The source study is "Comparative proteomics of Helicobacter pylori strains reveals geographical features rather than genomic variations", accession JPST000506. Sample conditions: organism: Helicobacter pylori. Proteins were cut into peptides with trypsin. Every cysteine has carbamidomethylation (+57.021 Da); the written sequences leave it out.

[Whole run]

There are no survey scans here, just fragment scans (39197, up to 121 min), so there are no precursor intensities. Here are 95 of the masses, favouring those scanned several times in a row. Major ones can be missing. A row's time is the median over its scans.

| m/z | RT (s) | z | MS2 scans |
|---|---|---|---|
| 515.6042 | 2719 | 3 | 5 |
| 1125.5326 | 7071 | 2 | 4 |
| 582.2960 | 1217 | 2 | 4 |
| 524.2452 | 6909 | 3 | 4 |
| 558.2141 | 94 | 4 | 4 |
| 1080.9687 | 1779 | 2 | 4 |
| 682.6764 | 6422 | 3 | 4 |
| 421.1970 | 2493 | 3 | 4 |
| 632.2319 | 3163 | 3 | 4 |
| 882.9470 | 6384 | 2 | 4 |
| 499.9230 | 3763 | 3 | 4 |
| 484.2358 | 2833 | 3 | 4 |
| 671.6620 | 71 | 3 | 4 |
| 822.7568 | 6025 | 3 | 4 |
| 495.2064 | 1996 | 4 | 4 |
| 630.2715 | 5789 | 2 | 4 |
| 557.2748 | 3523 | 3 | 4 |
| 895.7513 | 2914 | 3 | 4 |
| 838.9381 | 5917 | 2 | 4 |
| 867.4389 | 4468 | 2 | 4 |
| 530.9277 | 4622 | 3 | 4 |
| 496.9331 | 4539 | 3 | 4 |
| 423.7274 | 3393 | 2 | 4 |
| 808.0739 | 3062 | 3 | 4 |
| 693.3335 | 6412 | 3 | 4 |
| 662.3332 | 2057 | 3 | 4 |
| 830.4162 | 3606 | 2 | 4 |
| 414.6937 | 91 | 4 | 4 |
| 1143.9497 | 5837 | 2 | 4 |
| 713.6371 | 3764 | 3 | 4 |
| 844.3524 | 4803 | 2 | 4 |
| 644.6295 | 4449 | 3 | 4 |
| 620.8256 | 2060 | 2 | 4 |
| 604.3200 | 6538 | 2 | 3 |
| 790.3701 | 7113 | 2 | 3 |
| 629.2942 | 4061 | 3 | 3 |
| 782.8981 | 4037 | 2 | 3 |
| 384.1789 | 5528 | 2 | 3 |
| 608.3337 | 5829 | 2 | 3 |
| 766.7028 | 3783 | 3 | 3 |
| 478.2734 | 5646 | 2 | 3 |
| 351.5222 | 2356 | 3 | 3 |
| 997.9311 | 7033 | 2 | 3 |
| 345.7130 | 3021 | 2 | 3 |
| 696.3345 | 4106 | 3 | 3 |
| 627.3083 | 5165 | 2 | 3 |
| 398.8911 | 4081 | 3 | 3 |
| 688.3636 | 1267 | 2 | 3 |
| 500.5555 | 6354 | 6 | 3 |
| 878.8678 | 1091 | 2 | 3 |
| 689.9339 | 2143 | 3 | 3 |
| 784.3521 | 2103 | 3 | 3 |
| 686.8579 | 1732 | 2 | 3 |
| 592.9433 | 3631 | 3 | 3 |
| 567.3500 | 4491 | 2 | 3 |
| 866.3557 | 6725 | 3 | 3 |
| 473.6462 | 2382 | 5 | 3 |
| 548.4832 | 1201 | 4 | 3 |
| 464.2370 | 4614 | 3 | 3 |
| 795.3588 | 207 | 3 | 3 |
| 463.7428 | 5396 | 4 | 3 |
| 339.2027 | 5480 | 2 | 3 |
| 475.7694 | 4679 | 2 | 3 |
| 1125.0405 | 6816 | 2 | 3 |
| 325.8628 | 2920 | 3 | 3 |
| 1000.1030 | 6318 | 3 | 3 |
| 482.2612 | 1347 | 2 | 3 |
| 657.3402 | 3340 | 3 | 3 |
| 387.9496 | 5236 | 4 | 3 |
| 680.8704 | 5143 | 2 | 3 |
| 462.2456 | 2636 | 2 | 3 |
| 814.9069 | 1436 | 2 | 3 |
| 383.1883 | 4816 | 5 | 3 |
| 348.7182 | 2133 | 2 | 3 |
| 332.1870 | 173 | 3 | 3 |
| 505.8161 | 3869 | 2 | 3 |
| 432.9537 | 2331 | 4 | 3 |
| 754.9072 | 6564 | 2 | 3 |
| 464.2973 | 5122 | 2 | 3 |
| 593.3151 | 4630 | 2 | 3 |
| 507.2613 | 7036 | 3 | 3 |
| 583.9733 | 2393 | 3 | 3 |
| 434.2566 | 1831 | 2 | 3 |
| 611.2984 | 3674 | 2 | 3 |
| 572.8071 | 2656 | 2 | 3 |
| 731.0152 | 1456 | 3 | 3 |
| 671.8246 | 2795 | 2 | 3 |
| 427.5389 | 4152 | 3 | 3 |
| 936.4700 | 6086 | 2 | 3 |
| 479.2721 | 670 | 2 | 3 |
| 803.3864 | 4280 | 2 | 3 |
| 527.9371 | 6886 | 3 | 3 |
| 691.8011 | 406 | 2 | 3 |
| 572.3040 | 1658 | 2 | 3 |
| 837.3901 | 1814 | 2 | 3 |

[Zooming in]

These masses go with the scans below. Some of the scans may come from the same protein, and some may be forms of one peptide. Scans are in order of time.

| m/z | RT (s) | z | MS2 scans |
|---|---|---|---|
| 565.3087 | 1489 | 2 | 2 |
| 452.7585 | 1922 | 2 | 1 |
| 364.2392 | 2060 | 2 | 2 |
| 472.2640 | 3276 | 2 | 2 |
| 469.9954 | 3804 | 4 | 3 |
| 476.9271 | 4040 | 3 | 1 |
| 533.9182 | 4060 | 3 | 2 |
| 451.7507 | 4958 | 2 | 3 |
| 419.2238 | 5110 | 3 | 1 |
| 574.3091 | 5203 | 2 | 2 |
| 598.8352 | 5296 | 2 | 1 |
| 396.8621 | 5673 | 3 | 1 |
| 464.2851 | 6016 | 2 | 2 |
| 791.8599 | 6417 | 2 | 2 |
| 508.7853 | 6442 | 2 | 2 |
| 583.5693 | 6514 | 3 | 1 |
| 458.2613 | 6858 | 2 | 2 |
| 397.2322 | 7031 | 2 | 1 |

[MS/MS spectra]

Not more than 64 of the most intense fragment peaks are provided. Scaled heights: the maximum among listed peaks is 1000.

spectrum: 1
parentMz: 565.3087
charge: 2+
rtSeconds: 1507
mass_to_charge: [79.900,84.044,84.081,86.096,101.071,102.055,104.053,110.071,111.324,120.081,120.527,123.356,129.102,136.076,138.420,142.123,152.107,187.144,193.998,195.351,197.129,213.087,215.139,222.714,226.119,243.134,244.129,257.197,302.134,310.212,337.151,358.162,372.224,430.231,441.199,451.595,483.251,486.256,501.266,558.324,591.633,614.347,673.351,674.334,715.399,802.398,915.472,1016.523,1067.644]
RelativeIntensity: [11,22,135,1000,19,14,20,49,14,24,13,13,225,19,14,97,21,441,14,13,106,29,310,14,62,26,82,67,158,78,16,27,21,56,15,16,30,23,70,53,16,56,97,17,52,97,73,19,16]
Fragment assignments:
| m/z | ion |
|---|---|
| 86.096 | imm(L/I) |
| 187.144 | a2 |
| 215.139 | b2 |
| 302.134 | y3 |
| 84.081 | imm(K-NH3) |
| 197.129 | b2-H2O |
| 673.351 | y6 |
| 802.398 | y7 |
| 244.129 | internal-DK |
| 310.212 | b3-H2O |
| 915.472 | y8 |
| 501.266 | internal-EDKK |
| 257.197 | internal-KK |
| 430.231 | y4 |
| 558.324 | y5 |
| 213.087 | internal-PD |
| 358.162 | internal-LED |
| 243.134 | internal-LE |
| 486.256 | internal-LEDK |
| 84.044 | imm(E-H2O) |
| 372.224 | internal-DKK |
| 1016.523 | y9 |
| 102.055 | imm(E) |
Peptide matches: {"ITLEDKKPDA": "confident, 99%"}
From: Poly E-rich protein (AM496_02625, A0ABD4B6V6) (or a close relative)

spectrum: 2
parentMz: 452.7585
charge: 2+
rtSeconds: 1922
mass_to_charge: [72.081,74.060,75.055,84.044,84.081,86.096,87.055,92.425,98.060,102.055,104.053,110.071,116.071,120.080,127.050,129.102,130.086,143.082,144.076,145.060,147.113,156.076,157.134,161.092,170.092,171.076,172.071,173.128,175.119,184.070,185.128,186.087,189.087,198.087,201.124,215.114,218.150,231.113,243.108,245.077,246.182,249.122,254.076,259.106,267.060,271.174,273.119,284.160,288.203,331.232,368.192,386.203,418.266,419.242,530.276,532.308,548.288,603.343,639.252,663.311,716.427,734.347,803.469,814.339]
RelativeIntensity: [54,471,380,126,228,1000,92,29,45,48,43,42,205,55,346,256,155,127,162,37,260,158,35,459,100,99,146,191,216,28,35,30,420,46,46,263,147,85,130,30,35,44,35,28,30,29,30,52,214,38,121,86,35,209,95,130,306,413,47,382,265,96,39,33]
Fragment assignments:
| m/z | ion |
|---|---|
| 86.096 | imm(L/I) |
| 74.060 | a1 |
| 161.092 | a2 |
| 189.087 | b2 |
| 603.343 | y6 |
| 716.427 | y7 |
| 147.113 | y1 |
| 129.102 | y1-H2O |
| 84.081 | imm(K-NH3) |
| 130.086 | y1-NH3 |
| 218.150 | y2 |
| 532.308 | y5 |
| 171.076 | b2-H2O |
| 87.055 | imm(N) |
| 386.203 | internal-SLAN |
| 284.160 | b3-H2O |
| 201.124 | y2-NH3 |
| 803.469 | y8 |
| 331.232 | y3 |
| 157.134 | internal-LA-CO |
| 185.128 | internal-LA |
| 418.266 | y4 |
| 273.119 | internal-ANS |
| 186.087 | internal-AN |
Peptide matches: {"TSLANSIAK": "confident, 99%"}
From: Lon protease (lon, A0A6F8EKQ1)

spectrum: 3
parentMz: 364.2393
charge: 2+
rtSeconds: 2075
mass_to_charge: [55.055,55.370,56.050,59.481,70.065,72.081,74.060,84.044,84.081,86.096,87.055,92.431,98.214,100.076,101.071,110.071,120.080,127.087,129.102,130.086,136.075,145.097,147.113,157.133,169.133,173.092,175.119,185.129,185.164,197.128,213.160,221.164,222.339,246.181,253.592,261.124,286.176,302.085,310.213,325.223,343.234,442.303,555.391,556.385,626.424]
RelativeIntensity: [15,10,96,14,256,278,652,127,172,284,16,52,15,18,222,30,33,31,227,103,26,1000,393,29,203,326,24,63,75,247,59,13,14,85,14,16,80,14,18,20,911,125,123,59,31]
Fragment assignments:
| m/z | ion |
|---|---|
| 145.097 | a2 |
| 343.234 | y3 |
| 74.060 | a1 |
| 147.113 | y1 |
| 173.092 | b2 |
| 86.096 | imm(L/I) |
| 72.081 | imm(V) |
| 70.065 | imm(P) |
| 197.128 | internal-VP |
| 129.102 | y1-H2O |
| 169.133 | internal-VP-CO |
| 84.081 | imm(K-NH3) |
| 442.303 | y4 |
| 555.391 | y5 |
| 130.086 | y1-NH3 |
| 246.181 | y2 |
| 286.176 | b3 |
| 185.164 | internal-LV-CO |
| 185.129 | internal-AL |
| 213.160 | internal-LV |
| 626.424 | y6 |
| 157.133 | internal-AL-CO |
| 325.223 | y3-H2O |
| 310.213 | internal-LVP |
Peptide matches: {"TALVPVK": "confident, 99%"}
From: a variant or close relative of Lon protease (lon, A0A6F8EKQ1)

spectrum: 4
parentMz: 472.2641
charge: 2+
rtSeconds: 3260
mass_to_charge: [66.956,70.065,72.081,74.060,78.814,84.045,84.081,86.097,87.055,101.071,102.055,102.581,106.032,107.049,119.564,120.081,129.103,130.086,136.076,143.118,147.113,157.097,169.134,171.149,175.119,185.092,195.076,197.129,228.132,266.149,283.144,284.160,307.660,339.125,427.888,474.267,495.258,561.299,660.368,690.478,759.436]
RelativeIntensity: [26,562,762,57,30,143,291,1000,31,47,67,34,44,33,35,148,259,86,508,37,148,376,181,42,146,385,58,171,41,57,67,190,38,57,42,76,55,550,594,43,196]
Fragment assignments:
| m/z | ion |
|---|---|
| 86.097 | imm(L/I) |
| 72.081 | imm(V) |
| 660.368 | y6 |
| 70.065 | imm(P) |
| 561.299 | y5 |
| 185.092 | b2 |
| 157.097 | a2 |
| 759.436 | y7 |
| 284.160 | b3 |
| 169.134 | internal-PV-CO |
| 197.129 | internal-PV |
| 175.119 | y1 |
| 84.045 | imm(E-H2O) |
| 474.267 | y4 |
| 102.055 | imm(E) |
| 266.149 | b3-H2O |
Peptide matches: {"SPVVSGLER": "tentative, 50%", "SPVVSGIER": "tentative, 50%"}
From: Methyltransferase (A0A6F8EFD1)

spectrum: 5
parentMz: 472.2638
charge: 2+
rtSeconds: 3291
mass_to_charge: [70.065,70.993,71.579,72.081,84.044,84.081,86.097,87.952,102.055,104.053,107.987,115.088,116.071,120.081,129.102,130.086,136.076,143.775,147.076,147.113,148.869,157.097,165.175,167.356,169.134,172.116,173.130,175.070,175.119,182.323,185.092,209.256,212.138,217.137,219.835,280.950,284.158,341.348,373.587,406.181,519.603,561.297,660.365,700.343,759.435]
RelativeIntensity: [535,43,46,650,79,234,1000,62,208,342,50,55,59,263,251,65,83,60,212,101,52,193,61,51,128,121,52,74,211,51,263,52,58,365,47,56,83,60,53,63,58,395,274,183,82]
Fragment assignments:
| m/z | ion |
|---|---|
| 86.097 | imm(L/I) |
| 72.081 | imm(V) |
| 70.065 | imm(P) |
| 561.297 | y5 |
| 660.365 | y6 |
| 185.092 | b2 |
| 175.119 | y1 |
| 102.055 | imm(E) |
| 157.097 | a2 |
| 284.158 | b3 |
| 759.435 | y7 |
| 84.044 | imm(E-H2O) |
Peptide matches: {"SPVVSGLER": "tentative, 45%", "SPVVSGIER": "tentative, 45%"}
From: Methyltransferase (A0A6F8EFD1)

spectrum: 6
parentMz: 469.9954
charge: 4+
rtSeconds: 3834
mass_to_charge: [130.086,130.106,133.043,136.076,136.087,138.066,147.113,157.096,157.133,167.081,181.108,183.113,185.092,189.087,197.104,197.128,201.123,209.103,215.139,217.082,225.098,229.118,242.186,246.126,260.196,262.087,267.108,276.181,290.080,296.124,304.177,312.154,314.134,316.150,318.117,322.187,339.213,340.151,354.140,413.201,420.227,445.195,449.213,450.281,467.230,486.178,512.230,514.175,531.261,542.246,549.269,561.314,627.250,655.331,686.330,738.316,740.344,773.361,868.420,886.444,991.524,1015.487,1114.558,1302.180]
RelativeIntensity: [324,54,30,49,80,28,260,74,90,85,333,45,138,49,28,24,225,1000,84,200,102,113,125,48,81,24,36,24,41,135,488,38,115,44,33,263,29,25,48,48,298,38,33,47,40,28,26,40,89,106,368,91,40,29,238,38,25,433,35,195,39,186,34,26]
Fragment assignments:
| m/z | ion |
|---|---|
| 209.103 | b2 |
| 304.177 | b3-H2O |
| 773.361 | y6 |
| 549.269 | y4 |
| 181.108 | a2 |
| 130.086 | y1-NH3 |
| 420.227 | y3 |
| 322.187 | b3 |
| 147.113 | y1 |
| 686.330 | y5 |
| 201.123 | internal-IS |
| 217.082 | internal-SE |
| 886.444 | y7 |
| 1015.487 | y8 |
| 185.092 | internal-PS |
| 296.124 | internal-PSE-H2O |
| 242.186 | y2-H2O |
| 314.134 | internal-PSE |
| 229.118 | internal-EV |
| 542.246 | internal-PSEVE |
| 225.098 | internal-SH |
| 531.261 | y4-H2O |
| 167.081 | internal-PS-H2O |
| 260.196 | y2 |
| 157.096 | internal-PS-CO |
| 189.087 | internal-SE-CO |
| 354.140 | internal-SHE |
| 413.201 | internal-PSEV |
| 450.281 | b4 |
| 183.113 | internal-IS-H2O |
| 316.150 | internal-SEV |
| 290.080 | internal-EC |
| 514.175 | internal-SHEC |
| 991.524 | b9 |
| 445.195 | internal-SEVE |
| 267.108 | internal-HE |
| 1114.558 | y9 |
| 133.043 | imm(C(cam)) |
| 655.331 | internal-PSEVEI |
| 197.104 | internal-SH-CO |
| 262.087 | internal-EC-CO |
Peptide matches: {"HALKPSEVEISHECLK": "confident, 99%"}
From: a variant or close relative of Lon protease (lon, A0A6F8EKQ1)

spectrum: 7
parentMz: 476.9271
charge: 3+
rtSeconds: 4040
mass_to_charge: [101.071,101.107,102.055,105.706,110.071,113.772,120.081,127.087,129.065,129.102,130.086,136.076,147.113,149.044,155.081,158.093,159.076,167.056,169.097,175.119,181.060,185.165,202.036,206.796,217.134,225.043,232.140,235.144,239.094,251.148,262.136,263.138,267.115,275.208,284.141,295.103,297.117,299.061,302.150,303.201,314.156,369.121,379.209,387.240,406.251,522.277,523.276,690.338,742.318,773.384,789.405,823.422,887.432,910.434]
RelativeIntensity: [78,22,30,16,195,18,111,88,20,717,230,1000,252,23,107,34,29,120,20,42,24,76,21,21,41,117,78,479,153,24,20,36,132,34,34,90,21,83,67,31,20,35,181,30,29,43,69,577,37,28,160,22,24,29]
Fragment assignments:
| m/z | ion |
|---|---|
| 129.102 | y1-H2O |
| 147.113 | y1 |
| 130.086 | y1-NH3 |
| 110.071 | imm(H) |
| 120.081 | imm(F) |
| 275.208 | y2 |
| 406.251 | y3 |
| 910.434 | b8 |
| 773.384 | b7 |
| 101.107 | a1 |
| 169.097 | b2-NH3 |
Peptide matches: {"KGPFIDDHLMKK": "fairly confident, 90%"}
From: Small ribosomal subunit protein uS19 (rpsS, P56026)

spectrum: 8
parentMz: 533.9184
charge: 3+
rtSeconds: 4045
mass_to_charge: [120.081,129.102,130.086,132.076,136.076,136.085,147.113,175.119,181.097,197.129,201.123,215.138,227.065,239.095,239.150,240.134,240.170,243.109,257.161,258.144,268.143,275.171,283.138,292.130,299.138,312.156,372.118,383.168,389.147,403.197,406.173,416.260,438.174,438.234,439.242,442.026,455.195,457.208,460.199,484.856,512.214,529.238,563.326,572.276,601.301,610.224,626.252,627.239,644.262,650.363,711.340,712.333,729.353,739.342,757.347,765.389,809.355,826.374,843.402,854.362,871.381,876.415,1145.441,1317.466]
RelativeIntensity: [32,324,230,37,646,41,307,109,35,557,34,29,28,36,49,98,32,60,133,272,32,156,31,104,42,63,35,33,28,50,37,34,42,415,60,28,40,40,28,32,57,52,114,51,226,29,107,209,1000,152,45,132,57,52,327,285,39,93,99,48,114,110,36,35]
Fragment assignments:
| m/z | ion |
|---|---|
| 644.262 | b5 |
| 136.076 | imm(Y) |
| 438.234 | y3 |
| 757.347 | b6 |
| 129.102 | y1-H2O |
| 147.113 | y1 |
| 258.144 | y2-NH3 |
| 130.086 | y1-NH3 |
| 601.301 | y4 |
| 627.239 | b5-NH3 |
| 275.171 | y2 |
| 257.161 | y2-H2O |
| 712.333 | y5-NH3 |
| 871.381 | b7 |
| 626.252 | b5-H2O |
| 292.130 | internal-QY |
| 843.402 | y6 |
| 826.374 | y6-NH3 |
| 243.109 | internal-NQ |
| 729.353 | y5 |
| 512.214 | b4-NH3 |
| 739.342 | b6-H2O |
| 529.238 | b4 |
| 854.362 | b7-NH3 |
| 455.195 | internal-QYY |
| 406.173 | internal-NQY |
| 383.168 | b3-NH3 |
| 268.143 | b2-NH3 |
Peptide matches: {"QRDEDLNQYYQK": "confident, 99%"}
From: Lon protease (lon, A0A6F8EKQ1)

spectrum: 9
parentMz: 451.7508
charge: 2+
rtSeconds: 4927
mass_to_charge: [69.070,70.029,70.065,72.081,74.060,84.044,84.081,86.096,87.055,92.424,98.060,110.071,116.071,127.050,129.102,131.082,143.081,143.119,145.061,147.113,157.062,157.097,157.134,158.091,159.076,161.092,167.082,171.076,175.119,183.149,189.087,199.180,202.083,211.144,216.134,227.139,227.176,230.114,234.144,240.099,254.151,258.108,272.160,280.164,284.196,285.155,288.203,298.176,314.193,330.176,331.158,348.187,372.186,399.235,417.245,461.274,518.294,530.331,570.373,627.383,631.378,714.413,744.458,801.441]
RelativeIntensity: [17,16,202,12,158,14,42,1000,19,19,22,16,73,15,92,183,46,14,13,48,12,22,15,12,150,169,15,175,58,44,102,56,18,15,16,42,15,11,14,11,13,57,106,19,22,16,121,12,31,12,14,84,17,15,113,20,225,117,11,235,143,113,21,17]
Fragment assignments:
| m/z | ion |
|---|---|
| 86.096 | imm(L/I) |
| 627.383 | y5 |
| 70.065 | imm(P) |
| 171.076 | b2-H2O |
| 161.092 | a2 |
| 74.060 | a1 |
| 288.203 | y2 |
| 530.331 | y4 |
| 417.245 | y3 |
| 714.413 | y6 |
| 189.087 | b2 |
| 175.119 | y1 |
| 258.108 | b3-H2O |
| 183.149 | internal-PL-CO |
| 314.193 | y5++ |
| 280.164 | internal-SPL-H2O |
| 801.441 | y7 |
| 399.235 | y3-H2O |
| 211.144 | internal-PL |
| 84.044 | imm(E-H2O) |
| 158.091 | y1-NH3 |
| 298.176 | internal-SPL |
Peptide matches: {"TSSPLELR": "confident, 99%"}
From: Poly E-rich protein (AM496_02625, A0ABD4B6V6)

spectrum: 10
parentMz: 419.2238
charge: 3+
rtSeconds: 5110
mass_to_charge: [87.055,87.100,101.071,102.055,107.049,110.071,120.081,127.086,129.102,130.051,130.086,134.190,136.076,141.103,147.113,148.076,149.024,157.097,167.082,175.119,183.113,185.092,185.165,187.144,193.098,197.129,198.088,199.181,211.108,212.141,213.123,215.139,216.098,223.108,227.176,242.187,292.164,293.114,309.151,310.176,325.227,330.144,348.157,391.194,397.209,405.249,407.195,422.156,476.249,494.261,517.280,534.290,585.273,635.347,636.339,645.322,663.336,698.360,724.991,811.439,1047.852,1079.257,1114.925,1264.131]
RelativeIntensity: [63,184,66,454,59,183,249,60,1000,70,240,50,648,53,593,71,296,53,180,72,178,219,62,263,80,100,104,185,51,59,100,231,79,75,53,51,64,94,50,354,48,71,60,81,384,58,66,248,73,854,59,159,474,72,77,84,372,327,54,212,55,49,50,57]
Fragment assignments:
| m/z | ion |
|---|---|
| 129.102 | y1-H2O |
| 494.261 | y4 |
| 136.076 | imm(Y) |
| 147.113 | y1 |
| 102.055 | imm(E) |
| 397.209 | y3 |
| 663.336 | b5 |
| 310.176 | y2 |
| 422.156 | internal-YEE |
| 130.086 | y1-NH3 |
| 534.290 | b4 |
| 645.322 | b5-H2O |
| 476.249 | y4-H2O |
| 330.144 | internal-PSY-H2O |
| 292.164 | y2-H2O |
| 348.157 | internal-PSY |
| 405.249 | b3 |
| 242.187 | b2 |
Peptide matches: {"KLYEEVPSYK": "confident, 99%"}
From: Catalase-related peroxidase (F7218_07725, A0A7K1P2E8)
Probably co-isolated: INTLLIGHSER/3 at m/z 418.24, with y1 175.119, y3 391.194, y5 585.273, y6 698.360, y7 811.439

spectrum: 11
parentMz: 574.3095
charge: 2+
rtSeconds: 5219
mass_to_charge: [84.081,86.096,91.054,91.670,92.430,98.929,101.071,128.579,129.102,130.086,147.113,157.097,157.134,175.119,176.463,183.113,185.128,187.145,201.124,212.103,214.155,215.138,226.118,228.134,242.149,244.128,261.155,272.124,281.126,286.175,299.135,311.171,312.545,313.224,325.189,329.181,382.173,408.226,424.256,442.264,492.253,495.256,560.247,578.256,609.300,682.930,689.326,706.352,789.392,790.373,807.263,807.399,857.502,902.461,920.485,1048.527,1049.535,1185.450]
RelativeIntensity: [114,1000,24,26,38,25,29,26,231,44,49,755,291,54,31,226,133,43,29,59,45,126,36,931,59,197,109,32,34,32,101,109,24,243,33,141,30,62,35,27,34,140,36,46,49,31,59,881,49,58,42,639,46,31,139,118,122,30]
Fragment assignments:
| m/z | ion |
|---|---|
| 86.096 | imm(L/I) |
| 228.134 | b2 |
| 706.352 | y6 |
| 129.102 | y1-H2O |
| 244.128 | y2-NH3 |
| 329.181 | b3 |
| 920.485 | y8 |
| 215.138 | internal-IT |
| 84.081 | imm(K-NH3) |
| 261.155 | y2 |
| 311.171 | b3-H2O |
| 689.326 | y6-NH3 |
| 147.113 | y1 |
| 130.086 | y1-NH3 |
| 187.145 | internal-IT-CO |
| 424.256 | b4-H2O |
| 902.461 | y8-H2O |
| 442.264 | b4 |
Peptide matches: {"NITILCATNK": "leaning, 75%", "another sequence or form": "doubtful, 25%"}
From: a variant or close relative of DNA 3'-5' helicase (AA973_06545, A0A1A9H9X7), if the peptide is right

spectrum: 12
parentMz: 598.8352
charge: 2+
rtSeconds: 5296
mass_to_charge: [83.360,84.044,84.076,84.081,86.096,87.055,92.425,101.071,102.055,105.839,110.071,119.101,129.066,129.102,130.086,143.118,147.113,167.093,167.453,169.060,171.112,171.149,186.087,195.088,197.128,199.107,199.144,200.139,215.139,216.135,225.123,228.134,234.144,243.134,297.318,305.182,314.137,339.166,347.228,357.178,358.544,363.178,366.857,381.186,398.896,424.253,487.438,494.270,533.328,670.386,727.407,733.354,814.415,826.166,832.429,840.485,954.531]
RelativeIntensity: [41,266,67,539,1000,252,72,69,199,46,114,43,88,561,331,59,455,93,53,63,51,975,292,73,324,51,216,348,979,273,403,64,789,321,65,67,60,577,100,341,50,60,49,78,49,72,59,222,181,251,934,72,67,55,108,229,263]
Fragment assignments:
| m/z | ion |
|---|---|
| 86.096 | imm(L/I) |
| 215.139 | a2 |
| 727.407 | y7 |
| 234.144 | y2 |
| 339.166 | b3-H2O |
| 129.102 | y1-H2O |
| 84.081 | imm(K-NH3) |
| 147.113 | y1 |
| 225.123 | b2-H2O |
| 200.139 | internal-LN-CO |
| 357.178 | b3 |
| 130.086 | y1-NH3 |
| 243.134 | b2 |
| 216.135 | y2-H2O |
| 84.044 | imm(E-H2O) |
| 954.531 | y9 |
| 87.055 | imm(N) |
| 670.386 | y6 |
| 840.485 | y8 |
| 102.055 | a1 |
| 533.328 | y5 |
| 110.071 | imm(H) |
| 832.429 | b8-H2O |
| 347.228 | y3 |
| 167.093 | internal-GH-CO |
| 381.186 | internal-GHSV |
| 195.088 | internal-GH |
| 733.354 | b7-H2O |
| 228.134 | internal-LN |
| 143.118 | internal-IG-CO |
| 171.112 | internal-IG |
Peptide matches: {"ELNIGHSVISK": "confident, 99%"}
From: Pyridoxine 5'-phosphate synthase (pdxJ, A0A6F8EW83)

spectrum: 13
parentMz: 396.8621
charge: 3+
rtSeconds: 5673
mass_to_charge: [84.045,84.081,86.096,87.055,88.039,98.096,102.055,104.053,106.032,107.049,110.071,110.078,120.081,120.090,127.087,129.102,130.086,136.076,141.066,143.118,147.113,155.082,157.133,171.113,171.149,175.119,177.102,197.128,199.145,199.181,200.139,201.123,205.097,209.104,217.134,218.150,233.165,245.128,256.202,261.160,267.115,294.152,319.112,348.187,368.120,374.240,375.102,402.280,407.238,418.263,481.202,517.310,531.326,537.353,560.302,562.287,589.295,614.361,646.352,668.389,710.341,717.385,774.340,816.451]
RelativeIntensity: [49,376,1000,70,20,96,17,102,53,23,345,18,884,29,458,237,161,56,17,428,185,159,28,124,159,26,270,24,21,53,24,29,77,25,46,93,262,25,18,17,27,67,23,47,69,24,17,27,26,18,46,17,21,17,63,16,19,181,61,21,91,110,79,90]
Fragment assignments:
| m/z | ion |
|---|---|
| 86.096 | imm(L/I) |
| 120.081 | imm(F) |
| 127.087 | a2 |
| 84.081 | imm(K-NH3) |
| 110.071 | imm(H) |
| 233.165 | internal-FI-CO |
| 129.102 | y1-H2O |
| 147.113 | y1 |
| 130.086 | y1-NH3 |
| 155.082 | b2 |
| 104.053 | imm(M) |
| 774.340 | y6 |
| 368.120 | internal-DDH |
| 294.152 | y2 |
| 217.134 | internal-PF-CO |
| 481.202 | internal-IDDH |
| 407.238 | y3 |
| 245.128 | internal-PF |
| 88.039 | imm(D) |
| 261.160 | internal-FI |
Peptide matches: {"GPFIDDHLM(+15.99)K": "fairly confident, 95%"}
From: Small ribosomal subunit protein uS19 (rpsS, P56026)

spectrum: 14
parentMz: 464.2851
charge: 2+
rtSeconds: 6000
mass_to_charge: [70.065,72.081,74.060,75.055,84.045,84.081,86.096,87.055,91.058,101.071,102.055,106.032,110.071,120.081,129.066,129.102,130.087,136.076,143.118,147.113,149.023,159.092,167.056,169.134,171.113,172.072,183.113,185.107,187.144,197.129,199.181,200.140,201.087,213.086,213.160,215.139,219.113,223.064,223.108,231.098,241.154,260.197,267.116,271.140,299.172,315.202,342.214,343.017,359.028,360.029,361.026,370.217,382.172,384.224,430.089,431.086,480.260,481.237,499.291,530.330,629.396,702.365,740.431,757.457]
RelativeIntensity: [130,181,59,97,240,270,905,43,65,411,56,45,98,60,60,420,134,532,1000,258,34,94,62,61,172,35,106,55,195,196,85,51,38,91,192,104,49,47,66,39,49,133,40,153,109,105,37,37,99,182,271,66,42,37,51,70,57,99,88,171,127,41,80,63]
Fragment assignments:
| m/z | ion |
|---|---|
| 143.118 | a2 |
| 86.096 | imm(L/I) |
| 129.102 | y1-H2O |
| 101.071 | imm(Q) |
| 84.081 | imm(K-NH3) |
| 147.113 | y1 |
| 84.045 | imm(Q-NH3) |
| 72.081 | imm(V) |
| 171.113 | b2 |
| 530.330 | y5 |
| 271.140 | internal-VGN |
| 130.087 | y1-NH3 |
| 260.197 | y2 |
| 629.396 | y6 |
| 299.172 | b3 |
| 315.202 | y6++ |
| 740.431 | y7-NH3 |
| 757.457 | y7 |
| 87.055 | imm(N) |
| 384.224 | internal-GNVI |
Peptide matches: {"GIQVGNVIK": "confident, 99%"}
From: MCE family protein (F7218_03135, A0A7K1P076)

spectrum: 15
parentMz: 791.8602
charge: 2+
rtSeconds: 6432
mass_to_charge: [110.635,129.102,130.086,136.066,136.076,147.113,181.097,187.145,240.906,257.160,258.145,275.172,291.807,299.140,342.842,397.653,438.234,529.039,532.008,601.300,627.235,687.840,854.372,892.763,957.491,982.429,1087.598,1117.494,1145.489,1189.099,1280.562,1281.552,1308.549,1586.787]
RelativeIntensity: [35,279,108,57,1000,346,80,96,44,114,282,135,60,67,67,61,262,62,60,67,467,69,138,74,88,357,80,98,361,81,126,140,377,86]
Compared with scan 8, this peptide measures about 17.03 Da lighter. The peaks in common include that scan's y1, y2, y3 and y4. Moved by the same mass: that scan's b5 to 627.235, b7 to 854.372.
Fragment assignments:
| m/z | ion |
|---|---|
| 136.076 | imm(Y) |
| 627.235 | b5 |
| 1308.549 | b10 |
| 1145.489 | b9 |
| 982.429 | b8 |
| 147.113 | y1 |
| 258.145 | y2-NH3 |
| 129.102 | y1-H2O |
| 438.234 | y3 |
| 854.372 | b7 |
| 275.172 | y2 |
| 1280.562 | a10 |
| 257.160 | y2-H2O |
| 130.086 | y1-NH3 |
| 1117.494 | a9 |
| 601.300 | y4 |
Peptide matches: {"(-17.03)-QRDEDLNQYYQK": "confident, 99%"}
From: Lon protease (lon, A0A6F8EKQ1)

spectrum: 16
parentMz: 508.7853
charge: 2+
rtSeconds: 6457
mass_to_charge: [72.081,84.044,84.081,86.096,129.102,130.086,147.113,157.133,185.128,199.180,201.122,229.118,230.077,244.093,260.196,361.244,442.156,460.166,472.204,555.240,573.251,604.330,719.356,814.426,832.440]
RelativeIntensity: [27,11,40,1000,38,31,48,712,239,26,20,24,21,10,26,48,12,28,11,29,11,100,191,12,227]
Fragment assignments:
| m/z | ion |
|---|---|
| 86.096 | imm(L/I) |
| 157.133 | a2 |
| 185.128 | b2 |
| 832.440 | y7 |
| 719.356 | y6 |
| 604.330 | y5 |
| 147.113 | y1 |
| 361.244 | y3 |
| 84.081 | imm(K-NH3) |
| 129.102 | y1-H2O |
| 130.086 | y1-NH3 |
| 460.166 | internal-DNET |
| 260.196 | y2 |
| 229.118 | internal-LD |
| 230.077 | internal-DN |
| 201.122 | internal-LD-CO |
| 814.426 | y7-H2O |
| 472.204 | internal-LDNE |
| 84.044 | imm(E-H2O) |
| 244.093 | internal-NE |
Peptide matches: {"ALLDNETLK": "confident, 99%"}
From: Lon protease (lon, A0A6F8EKQ1)

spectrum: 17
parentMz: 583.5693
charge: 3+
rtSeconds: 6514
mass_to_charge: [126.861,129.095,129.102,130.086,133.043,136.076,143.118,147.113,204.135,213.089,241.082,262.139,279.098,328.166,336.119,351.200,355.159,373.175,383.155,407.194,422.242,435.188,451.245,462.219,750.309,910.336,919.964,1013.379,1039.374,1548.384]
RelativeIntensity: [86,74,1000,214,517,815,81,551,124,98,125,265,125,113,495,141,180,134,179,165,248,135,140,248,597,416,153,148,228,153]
Fragment assignments: no assignments
Peptide matches: none found

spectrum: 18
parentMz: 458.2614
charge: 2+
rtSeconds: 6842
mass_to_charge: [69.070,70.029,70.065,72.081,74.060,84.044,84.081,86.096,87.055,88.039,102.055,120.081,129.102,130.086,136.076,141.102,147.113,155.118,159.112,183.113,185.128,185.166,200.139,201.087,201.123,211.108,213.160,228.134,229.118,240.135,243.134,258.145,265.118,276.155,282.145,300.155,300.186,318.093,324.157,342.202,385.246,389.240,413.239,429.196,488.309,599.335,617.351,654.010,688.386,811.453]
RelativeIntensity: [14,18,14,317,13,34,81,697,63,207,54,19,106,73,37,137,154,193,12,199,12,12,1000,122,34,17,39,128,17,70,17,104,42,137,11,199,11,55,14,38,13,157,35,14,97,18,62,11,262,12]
Fragment assignments:
| m/z | ion |
|---|---|
| 200.139 | a2 |
| 86.096 | imm(L/I) |
| 72.081 | imm(V) |
| 688.386 | y6 |
| 300.155 | internal-AEV |
| 389.240 | y3 |
| 147.113 | y1 |
| 276.155 | y2 |
| 228.134 | b2 |
| 201.087 | internal-AE |
| 129.102 | y1-H2O |
| 258.145 | y2-H2O |
| 488.309 | y4 |
| 84.081 | imm(K-NH3) |
| 130.086 | y1-NH3 |
| 87.055 | a1 |
| 617.351 | y5 |
| 102.055 | imm(E) |
| 213.160 | internal-VL |
| 342.202 | internal-EVL |
| 413.239 | internal-IAEV |
| 201.123 | internal-EV-CO |
| 84.044 | imm(E-H2O) |
| 599.335 | y5-H2O |
| 211.108 | b2-NH3 |
| 243.134 | internal-LE |
| 229.118 | internal-EV |
| 185.166 | internal-VL-CO |
| 185.128 | internal-IA |
| 282.145 | b3-NH3 |
Peptide matches: {"NIAEVLEK": "confident, 99%"}
From: Lon protease (lon, A0A6F8EKQ1)

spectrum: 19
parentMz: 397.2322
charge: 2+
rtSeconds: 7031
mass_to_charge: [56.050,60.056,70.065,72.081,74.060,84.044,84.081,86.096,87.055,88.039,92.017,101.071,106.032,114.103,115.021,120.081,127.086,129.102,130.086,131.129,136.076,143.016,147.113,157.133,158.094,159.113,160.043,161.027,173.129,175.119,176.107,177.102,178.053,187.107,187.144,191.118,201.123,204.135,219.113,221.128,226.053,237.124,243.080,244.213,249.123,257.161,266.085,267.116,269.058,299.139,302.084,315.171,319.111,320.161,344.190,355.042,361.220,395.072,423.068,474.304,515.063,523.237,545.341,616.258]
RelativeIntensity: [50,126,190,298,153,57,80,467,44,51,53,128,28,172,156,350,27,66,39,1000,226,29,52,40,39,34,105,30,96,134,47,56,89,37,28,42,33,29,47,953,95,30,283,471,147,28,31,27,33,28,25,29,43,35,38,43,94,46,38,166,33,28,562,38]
Fragment assignments:
| m/z | ion |
|---|---|
| 221.128 | a2 |
| 545.341 | y5 |
| 86.096 | imm(L/I) |
| 120.081 | imm(F) |
| 72.081 | imm(V) |
| 474.304 | y4 |
| 74.060 | a1 |
| 249.123 | b2 |
| 175.119 | y1 |
| 173.129 | internal-LS-CO |
| 361.220 | y3 |
| 219.113 | internal-FA |
| 191.118 | internal-FA-CO |
| 158.094 | y1-NH3 |
| 344.190 | y3-NH3 |
| 187.107 | internal-SV |
| 320.161 | b3 |
| 159.113 | internal-SV-CO |
| 201.123 | internal-LS |
| 257.161 | y2-NH3 |
Peptide matches: {"TFALSVR": "fairly confident, 95%"}
From: DNA 3'-5' helicase (AA973_06545, A0A1A9H9X7)

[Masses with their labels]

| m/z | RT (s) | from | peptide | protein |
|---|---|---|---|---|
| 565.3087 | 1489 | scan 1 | ITLEDKKPDA | Poly E-rich protein (A0ABD4B6V6) (or a close relative) |
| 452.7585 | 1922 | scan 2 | TSLANSIAK | lon |
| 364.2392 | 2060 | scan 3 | TALVPVK | a variant or close relative of lon |
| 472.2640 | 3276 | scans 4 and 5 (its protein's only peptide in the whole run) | SPVVSGLER (I or L uncertain) | Methyltransferase (A0A6F8EFD1) (rests on one peptide) |
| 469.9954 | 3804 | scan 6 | HALKPSEVEISHECLK | a variant or close relative of lon |
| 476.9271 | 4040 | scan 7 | KGPFIDDHLMKK | rpsS |
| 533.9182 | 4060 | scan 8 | QRDEDLNQYYQK | lon |
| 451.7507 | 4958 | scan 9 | TSSPLELR | Poly E-rich protein (A0ABD4B6V6) |
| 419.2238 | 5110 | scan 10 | KLYEEVPSYK | Catalase-related peroxidase (A0A7K1P2E8) |
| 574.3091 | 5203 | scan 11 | NITILCATNK (uncertain) | a variant or close relative of DNA 3'-5' helicase (A0A1A9H9X7), if the peptide is right |
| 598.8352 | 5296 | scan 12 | ELNIGHSVISK | pdxJ |
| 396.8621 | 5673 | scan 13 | GPFIDDHLM(+15.99)K | rpsS |
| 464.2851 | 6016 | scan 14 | GIQVGNVIK | MCE family protein (A0A7K1P076) |
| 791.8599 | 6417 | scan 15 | (-17.03)-QRDEDLNQYYQK | lon |
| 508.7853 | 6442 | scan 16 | ALLDNETLK | lon |
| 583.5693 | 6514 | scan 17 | unknown | - |
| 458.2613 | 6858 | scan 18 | NIAEVLEK | lon |
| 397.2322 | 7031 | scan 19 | TFALSVR | DNA 3'-5' helicase (A0A1A9H9X7) |

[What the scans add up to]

- Scans 1 and 9: 2 peptides of Poly E-rich protein (AM496_02625, A0ABD4B6V6). These scans cover residues 444-451 and 479-488 of its 488 residues. 1 of the peptides could also come from a close relative.
- Scans 2, 3, 6, 8, 15, 16 and 18: 6 peptides of Lon protease (lon, A0A6F8EKQ1) or of its close relatives.
- Scans 7 and 13: 2 peptides of Small ribosomal subunit protein uS19 (rpsS, P56026). These scans cover residues 7-18 of its 93 residues.